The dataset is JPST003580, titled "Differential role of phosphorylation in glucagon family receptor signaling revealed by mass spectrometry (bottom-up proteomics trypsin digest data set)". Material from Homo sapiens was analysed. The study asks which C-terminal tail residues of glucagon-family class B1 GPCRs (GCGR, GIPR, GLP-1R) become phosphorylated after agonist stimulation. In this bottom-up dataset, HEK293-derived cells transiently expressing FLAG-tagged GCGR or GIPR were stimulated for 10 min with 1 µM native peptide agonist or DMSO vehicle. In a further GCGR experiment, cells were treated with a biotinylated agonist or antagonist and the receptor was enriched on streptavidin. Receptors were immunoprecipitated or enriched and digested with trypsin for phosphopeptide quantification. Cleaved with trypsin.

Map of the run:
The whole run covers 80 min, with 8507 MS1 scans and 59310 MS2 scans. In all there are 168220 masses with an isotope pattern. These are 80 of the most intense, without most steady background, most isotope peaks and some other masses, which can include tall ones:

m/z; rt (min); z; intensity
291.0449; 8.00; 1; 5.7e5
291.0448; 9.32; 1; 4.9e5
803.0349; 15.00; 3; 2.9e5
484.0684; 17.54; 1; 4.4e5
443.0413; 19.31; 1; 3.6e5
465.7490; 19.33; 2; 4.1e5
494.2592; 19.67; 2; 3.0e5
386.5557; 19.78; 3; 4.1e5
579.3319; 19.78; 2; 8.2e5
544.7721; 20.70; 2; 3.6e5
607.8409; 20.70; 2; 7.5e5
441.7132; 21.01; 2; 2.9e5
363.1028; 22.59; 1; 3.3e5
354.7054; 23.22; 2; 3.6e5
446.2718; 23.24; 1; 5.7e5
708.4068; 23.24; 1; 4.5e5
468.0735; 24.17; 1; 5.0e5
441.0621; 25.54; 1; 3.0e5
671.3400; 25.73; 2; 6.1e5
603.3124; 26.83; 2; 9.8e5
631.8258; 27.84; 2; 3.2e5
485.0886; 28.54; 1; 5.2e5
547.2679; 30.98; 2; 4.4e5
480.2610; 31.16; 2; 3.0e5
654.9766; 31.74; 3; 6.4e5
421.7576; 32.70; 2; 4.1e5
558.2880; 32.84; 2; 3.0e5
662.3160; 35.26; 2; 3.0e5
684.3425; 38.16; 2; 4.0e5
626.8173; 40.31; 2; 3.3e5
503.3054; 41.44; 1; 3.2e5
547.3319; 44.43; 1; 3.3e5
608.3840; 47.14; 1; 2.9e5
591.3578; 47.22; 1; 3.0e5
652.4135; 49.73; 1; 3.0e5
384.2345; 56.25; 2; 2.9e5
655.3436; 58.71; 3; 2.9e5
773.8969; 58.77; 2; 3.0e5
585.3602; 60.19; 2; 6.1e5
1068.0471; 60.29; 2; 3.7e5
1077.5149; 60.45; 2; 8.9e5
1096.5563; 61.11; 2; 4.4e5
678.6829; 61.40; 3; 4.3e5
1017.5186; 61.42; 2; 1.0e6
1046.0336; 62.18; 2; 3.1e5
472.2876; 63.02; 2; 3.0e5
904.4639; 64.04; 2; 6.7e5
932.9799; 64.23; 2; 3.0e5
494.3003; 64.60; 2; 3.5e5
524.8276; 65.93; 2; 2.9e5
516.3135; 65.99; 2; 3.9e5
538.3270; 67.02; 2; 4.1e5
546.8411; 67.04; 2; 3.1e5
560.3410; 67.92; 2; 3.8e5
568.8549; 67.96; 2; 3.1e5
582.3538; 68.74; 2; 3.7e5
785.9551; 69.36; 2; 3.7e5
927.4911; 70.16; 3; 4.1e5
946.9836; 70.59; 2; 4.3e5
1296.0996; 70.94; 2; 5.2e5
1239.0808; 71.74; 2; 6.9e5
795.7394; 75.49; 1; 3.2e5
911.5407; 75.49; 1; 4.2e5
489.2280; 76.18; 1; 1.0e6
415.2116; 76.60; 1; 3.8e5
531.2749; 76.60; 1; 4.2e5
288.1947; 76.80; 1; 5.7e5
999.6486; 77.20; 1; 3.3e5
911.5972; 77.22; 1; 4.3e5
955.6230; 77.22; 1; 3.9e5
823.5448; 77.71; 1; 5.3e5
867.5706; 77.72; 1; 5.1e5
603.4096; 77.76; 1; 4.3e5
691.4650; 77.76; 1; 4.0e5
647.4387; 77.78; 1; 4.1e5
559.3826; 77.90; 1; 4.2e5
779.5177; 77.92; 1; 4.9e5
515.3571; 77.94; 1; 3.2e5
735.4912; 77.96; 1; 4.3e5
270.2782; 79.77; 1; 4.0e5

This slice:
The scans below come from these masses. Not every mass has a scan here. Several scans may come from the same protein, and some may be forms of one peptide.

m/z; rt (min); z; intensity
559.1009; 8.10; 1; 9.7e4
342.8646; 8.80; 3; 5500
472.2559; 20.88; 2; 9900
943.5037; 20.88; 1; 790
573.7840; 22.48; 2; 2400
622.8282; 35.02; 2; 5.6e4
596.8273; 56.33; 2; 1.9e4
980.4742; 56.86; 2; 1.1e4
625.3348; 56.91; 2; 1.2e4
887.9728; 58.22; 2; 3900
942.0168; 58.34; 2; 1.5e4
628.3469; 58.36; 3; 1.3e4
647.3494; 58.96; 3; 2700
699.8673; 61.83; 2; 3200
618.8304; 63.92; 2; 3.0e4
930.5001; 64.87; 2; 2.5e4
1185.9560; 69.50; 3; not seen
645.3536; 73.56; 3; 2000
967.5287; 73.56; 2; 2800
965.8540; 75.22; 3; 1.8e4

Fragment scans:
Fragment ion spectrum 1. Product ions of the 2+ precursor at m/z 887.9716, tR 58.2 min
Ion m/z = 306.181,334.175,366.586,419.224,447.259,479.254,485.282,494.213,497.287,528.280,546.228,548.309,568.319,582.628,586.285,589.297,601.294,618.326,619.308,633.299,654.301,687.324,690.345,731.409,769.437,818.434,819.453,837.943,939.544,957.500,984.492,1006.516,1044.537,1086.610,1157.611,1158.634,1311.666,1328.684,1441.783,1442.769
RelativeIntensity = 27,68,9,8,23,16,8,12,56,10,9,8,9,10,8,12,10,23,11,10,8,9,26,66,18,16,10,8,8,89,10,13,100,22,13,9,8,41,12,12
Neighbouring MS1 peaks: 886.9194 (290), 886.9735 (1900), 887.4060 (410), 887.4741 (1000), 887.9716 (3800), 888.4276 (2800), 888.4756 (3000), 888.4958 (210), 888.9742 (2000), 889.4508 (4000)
Call: [+57.0215]-LYIGNLSPAVTADDLR
Estimated confidence: uncertain
Peak assignments: 589.297 is y5; 690.345 is y6 +T; 957.500 is y9 +PAV; 479.254 is y9 2+; 1044.537 is y10 +S; 1157.611 is y11 +L; 1328.684 is y13 +GN; 1441.783 is y14 +I; 334.175 is b2 +[+57.0215]-LY; 447.259 is b3 +I; 618.326 is b5 +GN; 731.409 is b6 +L; 818.434 is b7 +S; 1311.666 is y13-NH3; 601.294 is b5-NH3; 306.181 is a2

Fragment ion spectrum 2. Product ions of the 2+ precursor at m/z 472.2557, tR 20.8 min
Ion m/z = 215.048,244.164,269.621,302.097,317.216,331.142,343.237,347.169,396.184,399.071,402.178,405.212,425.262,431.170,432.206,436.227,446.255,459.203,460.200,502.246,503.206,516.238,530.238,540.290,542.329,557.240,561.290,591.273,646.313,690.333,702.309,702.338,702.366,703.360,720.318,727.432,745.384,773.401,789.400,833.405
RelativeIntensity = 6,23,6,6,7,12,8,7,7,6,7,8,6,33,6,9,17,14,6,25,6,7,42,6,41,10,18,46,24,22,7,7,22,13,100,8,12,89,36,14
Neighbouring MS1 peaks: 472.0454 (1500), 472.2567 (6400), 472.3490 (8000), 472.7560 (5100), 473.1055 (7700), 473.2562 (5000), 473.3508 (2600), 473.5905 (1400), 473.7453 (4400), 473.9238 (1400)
Call: AVAC[+57.0215]AQVPK
Estimated confidence: secure
Peak assignments: 244.164 is y2 +PK; 343.237 is y3 +V; 542.329 is y5 +AQ; 702.366 is y6 +C[+57.0215]; 773.401 is y7 +A; 402.178 is b4; 331.142 is int. VAC[+57.0215]; 431.170 is int. AC[+57.0215]AQ; 459.203 is int. C[+57.0215]AQV

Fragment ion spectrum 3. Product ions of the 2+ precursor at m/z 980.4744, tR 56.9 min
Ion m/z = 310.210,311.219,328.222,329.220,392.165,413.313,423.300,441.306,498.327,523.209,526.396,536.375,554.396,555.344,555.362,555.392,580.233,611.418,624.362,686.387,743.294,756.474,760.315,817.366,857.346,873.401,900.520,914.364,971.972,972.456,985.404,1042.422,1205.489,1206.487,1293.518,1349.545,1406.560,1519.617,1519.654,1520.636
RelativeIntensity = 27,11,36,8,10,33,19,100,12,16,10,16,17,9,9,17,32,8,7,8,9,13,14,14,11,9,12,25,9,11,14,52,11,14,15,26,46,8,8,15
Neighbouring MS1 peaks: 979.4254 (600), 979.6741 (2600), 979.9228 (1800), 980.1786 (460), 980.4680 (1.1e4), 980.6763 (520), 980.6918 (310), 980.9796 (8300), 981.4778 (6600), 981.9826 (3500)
Call: ITLIIGGSYGAGNYGMC[+57.0215]GR
Estimated confidence: secure
Peak assignments: 392.165 is y3 +C[+57.0215]GR; 523.209 is y4 +M; 580.233 is y5 +G; 743.294 is y6 +Y; 857.346 is y7 +N; 914.364 is y8 +G; 985.404 is y9 +A; 1042.422 is y10 +G; 1205.489 is y11 +Y; 1349.545 is y13 +GS; 1406.560 is y14 +G; 1519.654 is y15 +I; 760.315 is y15 2+; 873.401 is y17 2+ +LI; 328.222 is b3 +ITL; 441.306 is b4 +I; 554.396 is b5 +I; 611.418 is b6 +G; 310.210 is b3-H2O; 423.300 is b4-H2O; 536.375 is b5-H2O; 900.520 is b9-H2O; 413.313 is a4; 526.396 is a5; 971.972 is prec-NH3 2+; 1206.487 is y11 isotope

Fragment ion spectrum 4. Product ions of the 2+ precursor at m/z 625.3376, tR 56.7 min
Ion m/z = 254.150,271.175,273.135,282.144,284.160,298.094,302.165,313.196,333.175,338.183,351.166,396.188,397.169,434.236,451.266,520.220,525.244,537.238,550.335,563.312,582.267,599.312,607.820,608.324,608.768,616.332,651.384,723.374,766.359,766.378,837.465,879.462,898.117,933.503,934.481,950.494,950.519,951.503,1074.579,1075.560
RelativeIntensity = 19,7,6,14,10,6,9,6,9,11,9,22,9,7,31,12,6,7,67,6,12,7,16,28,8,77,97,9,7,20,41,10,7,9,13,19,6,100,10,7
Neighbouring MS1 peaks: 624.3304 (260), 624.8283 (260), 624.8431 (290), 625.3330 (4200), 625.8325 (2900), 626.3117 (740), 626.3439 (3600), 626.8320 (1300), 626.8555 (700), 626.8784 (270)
Call: [+57.0215]-QINWTVLYR
Estimated confidence: uncertain
Peak assignments: 338.183 is y2 +YR; 451.266 is y3 +L; 550.335 is y4 +V; 651.384 is y5 +T; 837.465 is y6 +W; 951.503 is y7 +N; 1075.560 is b8; 434.236 is y3-NH3; 933.503 is y7-H2O; 934.481 is y7-NH3; 282.144 is b2-NH3; 396.188 is b3-NH3; 582.267 is b4-NH3; 271.175 is a2; 616.332 is prec-H2O 2+

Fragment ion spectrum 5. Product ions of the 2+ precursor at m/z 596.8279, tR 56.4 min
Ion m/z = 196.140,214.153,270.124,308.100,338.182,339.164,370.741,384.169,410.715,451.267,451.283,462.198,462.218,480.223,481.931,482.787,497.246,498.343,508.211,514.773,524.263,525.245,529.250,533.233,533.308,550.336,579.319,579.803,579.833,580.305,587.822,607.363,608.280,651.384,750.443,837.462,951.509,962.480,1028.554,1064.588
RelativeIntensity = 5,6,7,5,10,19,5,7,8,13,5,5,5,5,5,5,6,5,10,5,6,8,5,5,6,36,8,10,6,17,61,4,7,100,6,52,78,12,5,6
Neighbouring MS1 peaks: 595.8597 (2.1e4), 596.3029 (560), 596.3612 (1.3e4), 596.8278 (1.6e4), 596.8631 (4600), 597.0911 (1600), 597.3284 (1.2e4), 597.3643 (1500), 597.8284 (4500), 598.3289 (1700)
Call: QINWTVLYR
Estimated confidence: secure
Peak assignments: 338.182 is y2 +YR; 451.267 is y3 +L; 550.336 is y4 +V; 651.384 is y5 +T; 837.462 is y6 +W; 951.509 is y7 +N; 1064.588 is y8 +I; 533.308 is y4-NH3; 339.164 is b3-NH3; 524.263 is b4-H2O; 525.245 is b4-NH3; 214.153 is a2; 587.822 is prec-H2O 2+

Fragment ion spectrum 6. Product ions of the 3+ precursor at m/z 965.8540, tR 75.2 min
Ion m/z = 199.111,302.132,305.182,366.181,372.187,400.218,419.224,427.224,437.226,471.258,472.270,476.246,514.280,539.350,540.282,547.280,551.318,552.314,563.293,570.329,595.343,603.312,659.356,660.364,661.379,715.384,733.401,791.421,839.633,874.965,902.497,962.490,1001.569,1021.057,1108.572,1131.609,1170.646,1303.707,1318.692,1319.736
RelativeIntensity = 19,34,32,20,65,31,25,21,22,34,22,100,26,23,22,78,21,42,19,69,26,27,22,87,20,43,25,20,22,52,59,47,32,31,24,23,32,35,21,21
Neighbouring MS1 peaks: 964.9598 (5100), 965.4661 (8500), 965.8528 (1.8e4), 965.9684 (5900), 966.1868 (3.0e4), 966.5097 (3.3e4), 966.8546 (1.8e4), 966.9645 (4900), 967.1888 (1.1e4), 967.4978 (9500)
Call: VGATAAVYSAAILEYLTAEVLELAGNASK
Estimated confidence: probable
Peak assignments: 305.182 is y3 +ASK; 419.224 is y4 +N; 476.246 is y5 +G; 547.280 is y6 +A; 660.364 is y7 +L; 902.497 is y9 +LE; 1001.569 is y10 +V; 400.218 is b5; 471.258 is b6 +A; 570.329 is b7 +V; 733.401 is b8 +Y; 962.490 is b11 +SAA; 552.314 is b7-H2O; 715.384 is b8-H2O; 1170.646 is b13-H2O; 302.132 is int. TAE

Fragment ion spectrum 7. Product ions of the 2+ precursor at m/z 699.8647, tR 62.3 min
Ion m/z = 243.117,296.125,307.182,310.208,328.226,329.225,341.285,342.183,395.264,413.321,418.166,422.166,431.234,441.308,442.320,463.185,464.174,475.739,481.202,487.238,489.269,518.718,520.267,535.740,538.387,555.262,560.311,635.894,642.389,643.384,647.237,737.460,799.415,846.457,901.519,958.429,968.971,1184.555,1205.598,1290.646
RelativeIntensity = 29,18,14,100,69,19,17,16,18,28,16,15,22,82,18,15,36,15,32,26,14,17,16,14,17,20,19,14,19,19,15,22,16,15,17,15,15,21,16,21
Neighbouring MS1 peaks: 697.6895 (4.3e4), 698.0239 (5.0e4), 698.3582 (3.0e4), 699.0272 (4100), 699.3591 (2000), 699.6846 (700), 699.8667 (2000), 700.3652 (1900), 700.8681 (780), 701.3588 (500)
Relative to scan 3, this peptide measures about 561.22 Da lighter. The peaks in common include that scan's b3 and b4. Shifted by that mass: that scan's y7 to 296.125 (y2 here), y10 to 481.202 (y5 here), y15 to 958.429 (y10 here).
Call: ITLIIGGSYGAGNY
Estimated confidence: uncertain
Peak assignments: 296.125 is y2 +NY; 481.202 is y5 +GAG; 958.429 is y10; 328.226 is b3 +ITL; 441.308 is b4 +I; 464.174 is y5-NH3; 737.460 is b8-H2O

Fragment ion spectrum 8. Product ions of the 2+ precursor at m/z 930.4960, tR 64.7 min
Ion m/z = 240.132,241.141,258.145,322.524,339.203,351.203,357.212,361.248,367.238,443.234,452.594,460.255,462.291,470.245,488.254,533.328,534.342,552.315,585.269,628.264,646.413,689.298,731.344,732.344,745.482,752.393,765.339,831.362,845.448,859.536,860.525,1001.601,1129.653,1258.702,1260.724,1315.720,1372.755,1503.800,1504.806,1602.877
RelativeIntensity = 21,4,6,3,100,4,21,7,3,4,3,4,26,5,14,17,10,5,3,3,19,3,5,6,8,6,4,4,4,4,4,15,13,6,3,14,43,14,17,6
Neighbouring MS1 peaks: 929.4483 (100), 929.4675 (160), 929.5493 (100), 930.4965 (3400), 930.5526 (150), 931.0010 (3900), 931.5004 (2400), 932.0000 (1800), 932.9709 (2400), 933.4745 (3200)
Call: [+57.0215]-ISVMGGEQAANVLATITK
Estimated confidence: favoured
Peak assignments: 361.248 is y3 +ITK; 462.291 is y4 +T; 533.328 is y5 +A; 646.413 is y6 +L; 745.482 is y7 +V; 859.536 is y8 +N; 1001.601 is y10 +AA; 1129.653 is y11 +Q; 1258.702 is y12 +E; 1315.720 is y13 +G; 1372.755 is y14 +G; 1503.800 is y15 +M; 752.393 is y15 2+; 1602.877 is y16 +V; 845.448 is y17 2+ +S; 258.145 is b2 +[+57.0215]-IS; 357.212 is b3 +V; 488.254 is b4 +M; 731.344 is b7 +GGE; 240.132 is b2-H2O; 339.203 is b3-H2O; 470.245 is b4-H2O; 1504.806 is y15 isotope

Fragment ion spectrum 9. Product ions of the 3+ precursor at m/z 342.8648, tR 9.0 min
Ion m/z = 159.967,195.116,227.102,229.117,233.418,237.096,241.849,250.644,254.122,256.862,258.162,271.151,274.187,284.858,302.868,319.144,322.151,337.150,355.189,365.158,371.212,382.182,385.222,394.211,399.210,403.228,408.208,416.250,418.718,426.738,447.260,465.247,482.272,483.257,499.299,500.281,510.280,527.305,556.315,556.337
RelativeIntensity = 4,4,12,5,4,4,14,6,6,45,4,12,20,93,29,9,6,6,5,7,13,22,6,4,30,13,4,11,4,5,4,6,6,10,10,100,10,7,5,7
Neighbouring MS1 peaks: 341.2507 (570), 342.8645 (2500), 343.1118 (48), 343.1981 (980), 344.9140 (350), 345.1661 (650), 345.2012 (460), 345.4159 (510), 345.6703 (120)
Call: RNQKPEVR
Estimated confidence: secure
Peak assignments: 274.187 is y2 +VR; 403.228 is y3 +E; 500.281 is y4 +P; 250.644 is y4 2+; 271.151 is b2 +RN; 399.210 is b3 +Q; 527.305 is b4 +K; 426.738 is b7 2+ +PEV; 385.222 is y3-H2O; 482.272 is y4-H2O; 483.257 is y4-NH3; 254.122 is b2-NH3; 382.182 is b3-NH3; 510.280 is b4-NH3; 371.212 is a3; 227.102 is int. PE; 229.117 is int. EV

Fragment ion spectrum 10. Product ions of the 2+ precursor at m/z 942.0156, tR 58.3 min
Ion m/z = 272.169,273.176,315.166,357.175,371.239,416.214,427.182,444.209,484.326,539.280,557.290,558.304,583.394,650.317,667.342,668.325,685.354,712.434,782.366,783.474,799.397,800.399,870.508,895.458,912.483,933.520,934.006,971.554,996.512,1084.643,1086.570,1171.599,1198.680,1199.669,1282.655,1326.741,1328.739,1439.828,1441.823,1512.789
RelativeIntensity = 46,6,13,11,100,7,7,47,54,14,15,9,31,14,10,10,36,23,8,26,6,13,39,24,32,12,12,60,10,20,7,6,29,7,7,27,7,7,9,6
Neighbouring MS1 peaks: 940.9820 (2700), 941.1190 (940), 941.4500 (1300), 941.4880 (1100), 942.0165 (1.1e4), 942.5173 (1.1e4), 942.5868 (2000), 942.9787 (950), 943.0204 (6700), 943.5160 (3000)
Call: TVNELQNLTSAEVIVPR
Estimated confidence: secure
Peak assignments: 272.169 is y2 +PR; 371.239 is y3 +V; 484.326 is y4 +I; 583.394 is y5 +V; 712.434 is y6 +E; 783.474 is y7 +A; 870.508 is y8 +S; 971.554 is y9 +T; 1084.643 is y10 +L; 1198.680 is y11 +N; 1326.741 is y12 +Q; 1439.828 is y13 +L; 315.166 is b3 +TVN; 444.209 is b4 +E; 557.290 is b5 +L; 685.354 is b6 +Q; 799.397 is b7 +N; 912.483 is b8 +L; 1171.599 is b11 +TSA; 1512.789 is b14 +EVI; 427.182 is b4-NH3; 539.280 is b5-H2O; 667.342 is b6-H2O; 668.325 is b6-NH3; 782.366 is b7-NH3; 895.458 is b8-NH3; 996.512 is b9-NH3; 416.214 is a4; 357.175 is int. NEL

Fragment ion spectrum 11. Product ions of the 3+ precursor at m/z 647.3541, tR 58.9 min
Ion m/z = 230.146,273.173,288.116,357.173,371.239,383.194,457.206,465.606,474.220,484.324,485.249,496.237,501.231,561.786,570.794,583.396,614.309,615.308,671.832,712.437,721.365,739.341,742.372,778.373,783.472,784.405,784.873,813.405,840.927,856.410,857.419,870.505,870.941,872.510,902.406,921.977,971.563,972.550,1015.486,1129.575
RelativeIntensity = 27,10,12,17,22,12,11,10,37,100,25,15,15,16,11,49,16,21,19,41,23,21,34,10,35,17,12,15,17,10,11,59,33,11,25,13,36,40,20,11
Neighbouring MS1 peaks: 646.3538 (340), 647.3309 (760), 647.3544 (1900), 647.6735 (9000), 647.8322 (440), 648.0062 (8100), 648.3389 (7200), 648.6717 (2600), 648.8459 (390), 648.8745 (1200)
Compared with scan 10, this peptide measures about 57.02 Da heavier. Recurring here: that scan's y3, y4, y5, y6, y7, y8 and y9. Shifted by that mass: scan 10's b4 to 501.231, b5 to 614.309, b6 to 742.372, b7 to 856.410.
Call: [+57.0215]-TVNELQNLTSAEVIVPR
Estimated confidence: uncertain
Could also be: TVNE[+57.0215]LQNLTSAEVIVPR (outside chance)
Localization is not certain.
Peak assignments for the leading candidate: 371.239 is y3 +VPR; 484.324 is y4 +I; 583.396 is y5 +V; 712.437 is y6 +E; 783.472 is y7 +A; 870.505 is y8 +S; 971.563 is y9 +T; 501.231 is b4; 614.309 is b5 +L; 742.372 is b6 +Q; 856.410 is b7 +N; 230.146 is a2; 288.116 is int. SAE; 857.419 is b7 isotope

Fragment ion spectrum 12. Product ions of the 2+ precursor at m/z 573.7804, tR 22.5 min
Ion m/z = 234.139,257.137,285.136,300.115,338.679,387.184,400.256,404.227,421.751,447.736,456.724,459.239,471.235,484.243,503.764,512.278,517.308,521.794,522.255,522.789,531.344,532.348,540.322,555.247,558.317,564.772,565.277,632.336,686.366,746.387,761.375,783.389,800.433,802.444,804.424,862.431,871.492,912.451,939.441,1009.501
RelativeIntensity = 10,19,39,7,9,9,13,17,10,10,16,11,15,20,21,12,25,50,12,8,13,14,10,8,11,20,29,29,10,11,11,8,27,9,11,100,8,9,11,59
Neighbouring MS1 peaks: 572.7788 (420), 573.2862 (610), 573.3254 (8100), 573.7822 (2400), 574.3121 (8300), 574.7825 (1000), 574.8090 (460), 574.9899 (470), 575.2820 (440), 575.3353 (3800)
Call: HFTEDIQTR
Estimated confidence: secure
Peak assignments: 404.227 is y3 +QTR; 517.308 is y4 +I; 632.336 is y5 +D; 761.375 is y6 +E; 862.431 is y7 +T; 1009.501 is y8 +F; 285.136 is b2 +HF; 257.137 is a2; 564.772 is prec-H2O 2+; 565.277 is prec-NH3 2+

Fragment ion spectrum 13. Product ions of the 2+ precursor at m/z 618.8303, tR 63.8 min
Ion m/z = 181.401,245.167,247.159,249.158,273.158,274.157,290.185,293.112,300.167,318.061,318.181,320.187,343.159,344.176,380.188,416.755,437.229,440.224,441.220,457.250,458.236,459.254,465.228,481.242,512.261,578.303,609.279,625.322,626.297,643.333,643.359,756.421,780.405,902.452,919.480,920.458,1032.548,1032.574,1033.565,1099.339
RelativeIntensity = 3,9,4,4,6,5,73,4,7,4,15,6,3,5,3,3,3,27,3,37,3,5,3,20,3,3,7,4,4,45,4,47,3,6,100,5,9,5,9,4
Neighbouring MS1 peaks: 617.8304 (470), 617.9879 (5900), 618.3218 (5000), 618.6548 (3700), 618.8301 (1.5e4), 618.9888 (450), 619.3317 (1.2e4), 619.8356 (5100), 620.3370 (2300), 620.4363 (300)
Call: [+57.0215]-FLYIWPNAR
Estimated confidence: probable
Peak assignments: 457.250 is y4; 643.333 is y5 +W; 756.421 is y6 +I; 919.480 is y7 +Y; 1032.574 is y8 +L; 318.181 is b2 +[+57.0215]-FL; 481.242 is b3 +Y; 780.405 is b5 +IW; 440.224 is y4-NH3; 626.297 is y5-NH3; 902.452 is y7-NH3; 300.167 is b2-H2O; 290.185 is a2

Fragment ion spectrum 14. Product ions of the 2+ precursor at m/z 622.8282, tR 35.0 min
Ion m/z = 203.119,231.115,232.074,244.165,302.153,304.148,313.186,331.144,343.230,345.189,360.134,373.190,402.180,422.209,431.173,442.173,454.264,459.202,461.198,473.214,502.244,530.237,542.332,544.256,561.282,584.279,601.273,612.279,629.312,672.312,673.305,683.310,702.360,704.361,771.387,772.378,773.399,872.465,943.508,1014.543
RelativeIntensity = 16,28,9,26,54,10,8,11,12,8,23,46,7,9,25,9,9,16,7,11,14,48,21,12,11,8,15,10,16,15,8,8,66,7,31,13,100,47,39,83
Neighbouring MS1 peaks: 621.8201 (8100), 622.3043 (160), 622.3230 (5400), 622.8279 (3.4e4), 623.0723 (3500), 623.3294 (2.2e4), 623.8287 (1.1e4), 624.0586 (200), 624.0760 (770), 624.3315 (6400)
Against scan 2, this peptide measures about 301.15 Da heavier. Recurring here: that scan's y2, y3, y5, y6 and y7.
Call: MVAAVAC[+57.0215]AQVPK
Estimated confidence: secure
Peak assignments: 244.165 is y2 +PK; 343.230 is y3 +V; 542.332 is y5 +AQ; 702.360 is y6 +C[+57.0215]; 773.399 is y7 +A; 872.465 is y8 +V; 943.508 is y9 +A; 1014.543 is y10 +A; 231.115 is b2 +MV; 302.153 is b3 +A; 373.190 is b4 +A; 454.264 is y4-NH3; 203.119 is a2; 232.074 is int. AC[+57.0215]; 313.186 is int. AAVA; 331.144 is int. VAC[+57.0215]; 360.134 is int. C[+57.0215]AQ; 402.180 is int. AVAC[+57.0215]; 431.173 is int. AC[+57.0215]AQ; 459.202 is int. C[+57.0215]AQV

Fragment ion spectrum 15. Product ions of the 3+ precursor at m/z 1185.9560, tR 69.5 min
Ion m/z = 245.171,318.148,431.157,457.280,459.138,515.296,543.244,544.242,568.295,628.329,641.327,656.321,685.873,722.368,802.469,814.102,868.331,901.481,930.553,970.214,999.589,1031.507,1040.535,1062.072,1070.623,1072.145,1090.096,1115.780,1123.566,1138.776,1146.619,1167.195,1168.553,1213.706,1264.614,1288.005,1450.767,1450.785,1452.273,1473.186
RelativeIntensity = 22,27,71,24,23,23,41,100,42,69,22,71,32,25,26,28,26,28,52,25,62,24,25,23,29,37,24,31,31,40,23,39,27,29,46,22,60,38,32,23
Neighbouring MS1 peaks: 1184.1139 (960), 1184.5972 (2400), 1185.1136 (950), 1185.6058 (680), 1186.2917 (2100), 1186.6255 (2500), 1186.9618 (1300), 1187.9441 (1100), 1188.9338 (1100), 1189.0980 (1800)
Call: [+57.0215]-GGEELLPPESTPIPANLSQNLEAAAATQVAVSVPK
Estimated confidence: outside chance
Peak assignments: 999.589 is y10; 1070.623 is y11 +A; 1090.096 is y22 2+; 1146.619 is y23 2+ +I; 1450.767 is y29 2+; 543.244 is b5; 656.321 is b6 +L; 1264.614 is b12; 628.329 is a6

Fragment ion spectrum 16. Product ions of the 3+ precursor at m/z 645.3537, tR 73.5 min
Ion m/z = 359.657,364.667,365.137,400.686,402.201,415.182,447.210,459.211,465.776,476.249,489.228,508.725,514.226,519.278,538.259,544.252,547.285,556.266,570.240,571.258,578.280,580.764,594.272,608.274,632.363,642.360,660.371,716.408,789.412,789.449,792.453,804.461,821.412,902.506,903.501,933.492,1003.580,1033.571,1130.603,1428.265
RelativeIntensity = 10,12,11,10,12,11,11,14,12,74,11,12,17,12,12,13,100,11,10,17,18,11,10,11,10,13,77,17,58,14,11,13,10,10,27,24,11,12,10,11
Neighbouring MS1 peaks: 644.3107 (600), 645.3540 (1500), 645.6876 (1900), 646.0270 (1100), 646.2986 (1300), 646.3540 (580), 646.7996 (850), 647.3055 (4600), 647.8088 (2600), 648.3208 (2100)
Compared with scan 6, the neutral mass is about 961.50 Da lighter. Recurring here: scan 6's y5, y6, y7 and y9.
Call: ILEYLTAEVLELAGNASK
Estimated confidence: secure
Peak assignments: 476.249 is y5; 547.285 is y6 +A; 660.371 is y7 +L; 789.412 is y8 +E; 902.506 is y9 +L; 1130.603 is y11 +EV; 519.278 is b4; 632.363 is b5 +L; 804.461 is b7 +TA; 933.492 is b8 +E; 402.201 is y4-NH3; 459.211 is y5-NH3; 642.360 is y7-H2O

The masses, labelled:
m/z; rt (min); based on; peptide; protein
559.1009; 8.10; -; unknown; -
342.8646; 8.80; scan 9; RNQKPEVR; RPL24
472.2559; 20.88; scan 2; AVAC[+57.0215]AQVPK; MCCC2
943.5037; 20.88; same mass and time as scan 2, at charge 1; AVAC[+57.0215]AQVPK; MCCC2
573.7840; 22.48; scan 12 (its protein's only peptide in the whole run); HFTEDIQTR; SRPK1 (or a close relative) (rests on one peptide)
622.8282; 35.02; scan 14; MVAAVAC[+57.0215]AQVPK; MCCC2
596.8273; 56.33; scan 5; QINWTVLYR; RPL24
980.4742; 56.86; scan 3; ITLIIGGSYGAGNYGMC[+57.0215]GR; MCCC2
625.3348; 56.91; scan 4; [+57.0215]-QINWTVLYR (only a guess); RPL24, if the peptide is right
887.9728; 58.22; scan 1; [+57.0215]-LYIGNLSPAVTADDLR (only a guess); IGF2BP2, if the peptide is right
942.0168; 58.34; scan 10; TVNELQNLTSAEVIVPR; IGF2BP2
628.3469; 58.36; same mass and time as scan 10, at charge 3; TVNELQNLTSAEVIVPR; IGF2BP2
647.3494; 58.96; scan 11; [+57.0215]-TVNELQNLTSAEVIVPR (uncertain); IGF2BP2, if the peptide is right
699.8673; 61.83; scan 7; ITLIIGGSYGAGNY (uncertain); MCCC2, if the peptide is right
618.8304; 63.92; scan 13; [+57.0215]-FLYIWPNAR; MCCC2
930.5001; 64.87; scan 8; [+57.0215]-ISVMGGEQAANVLATITK (uncertain); MCCC2, if the peptide is right
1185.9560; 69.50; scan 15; [+57.0215]-GGEELLPPESTPIPANLSQNLEAAAATQVAVSVPK (only a guess); EIF4G1, if the peptide is right
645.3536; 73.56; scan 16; ILEYLTAEVLELAGNASK; H2AZ1 (or a close relative)
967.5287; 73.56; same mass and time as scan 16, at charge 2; ILEYLTAEVLELAGNASK; H2AZ1 (or a close relative)
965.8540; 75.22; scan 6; VGATAAVYSAAILEYLTAEVLELAGNASK; H2AZ1 (or a close relative)

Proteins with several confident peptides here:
- Scans 2, 3, 13 and 14: 4 peptides of Methylcrotonoyl-CoA carboxylase beta chain, mitochondrial (MCCC2, Q9HCC0). These scans cover residues 425-455 and 461-469 of its 563 residues. Scans 7 and 8 may belong here too.
- Scans 5 and 9: 2 peptides of Large ribosomal subunit protein eL24 (RPL24, P83731). These scans cover residues 48-56 and 94-101 of its 157 residues. Scan 4 may belong here too.
- Scans 6 and 16: 2 peptides of Histone H2A.Z (H2AZ1, P0C0S5). These scans cover residues 47-75 of its 128 residues. Each could also come from a close relative.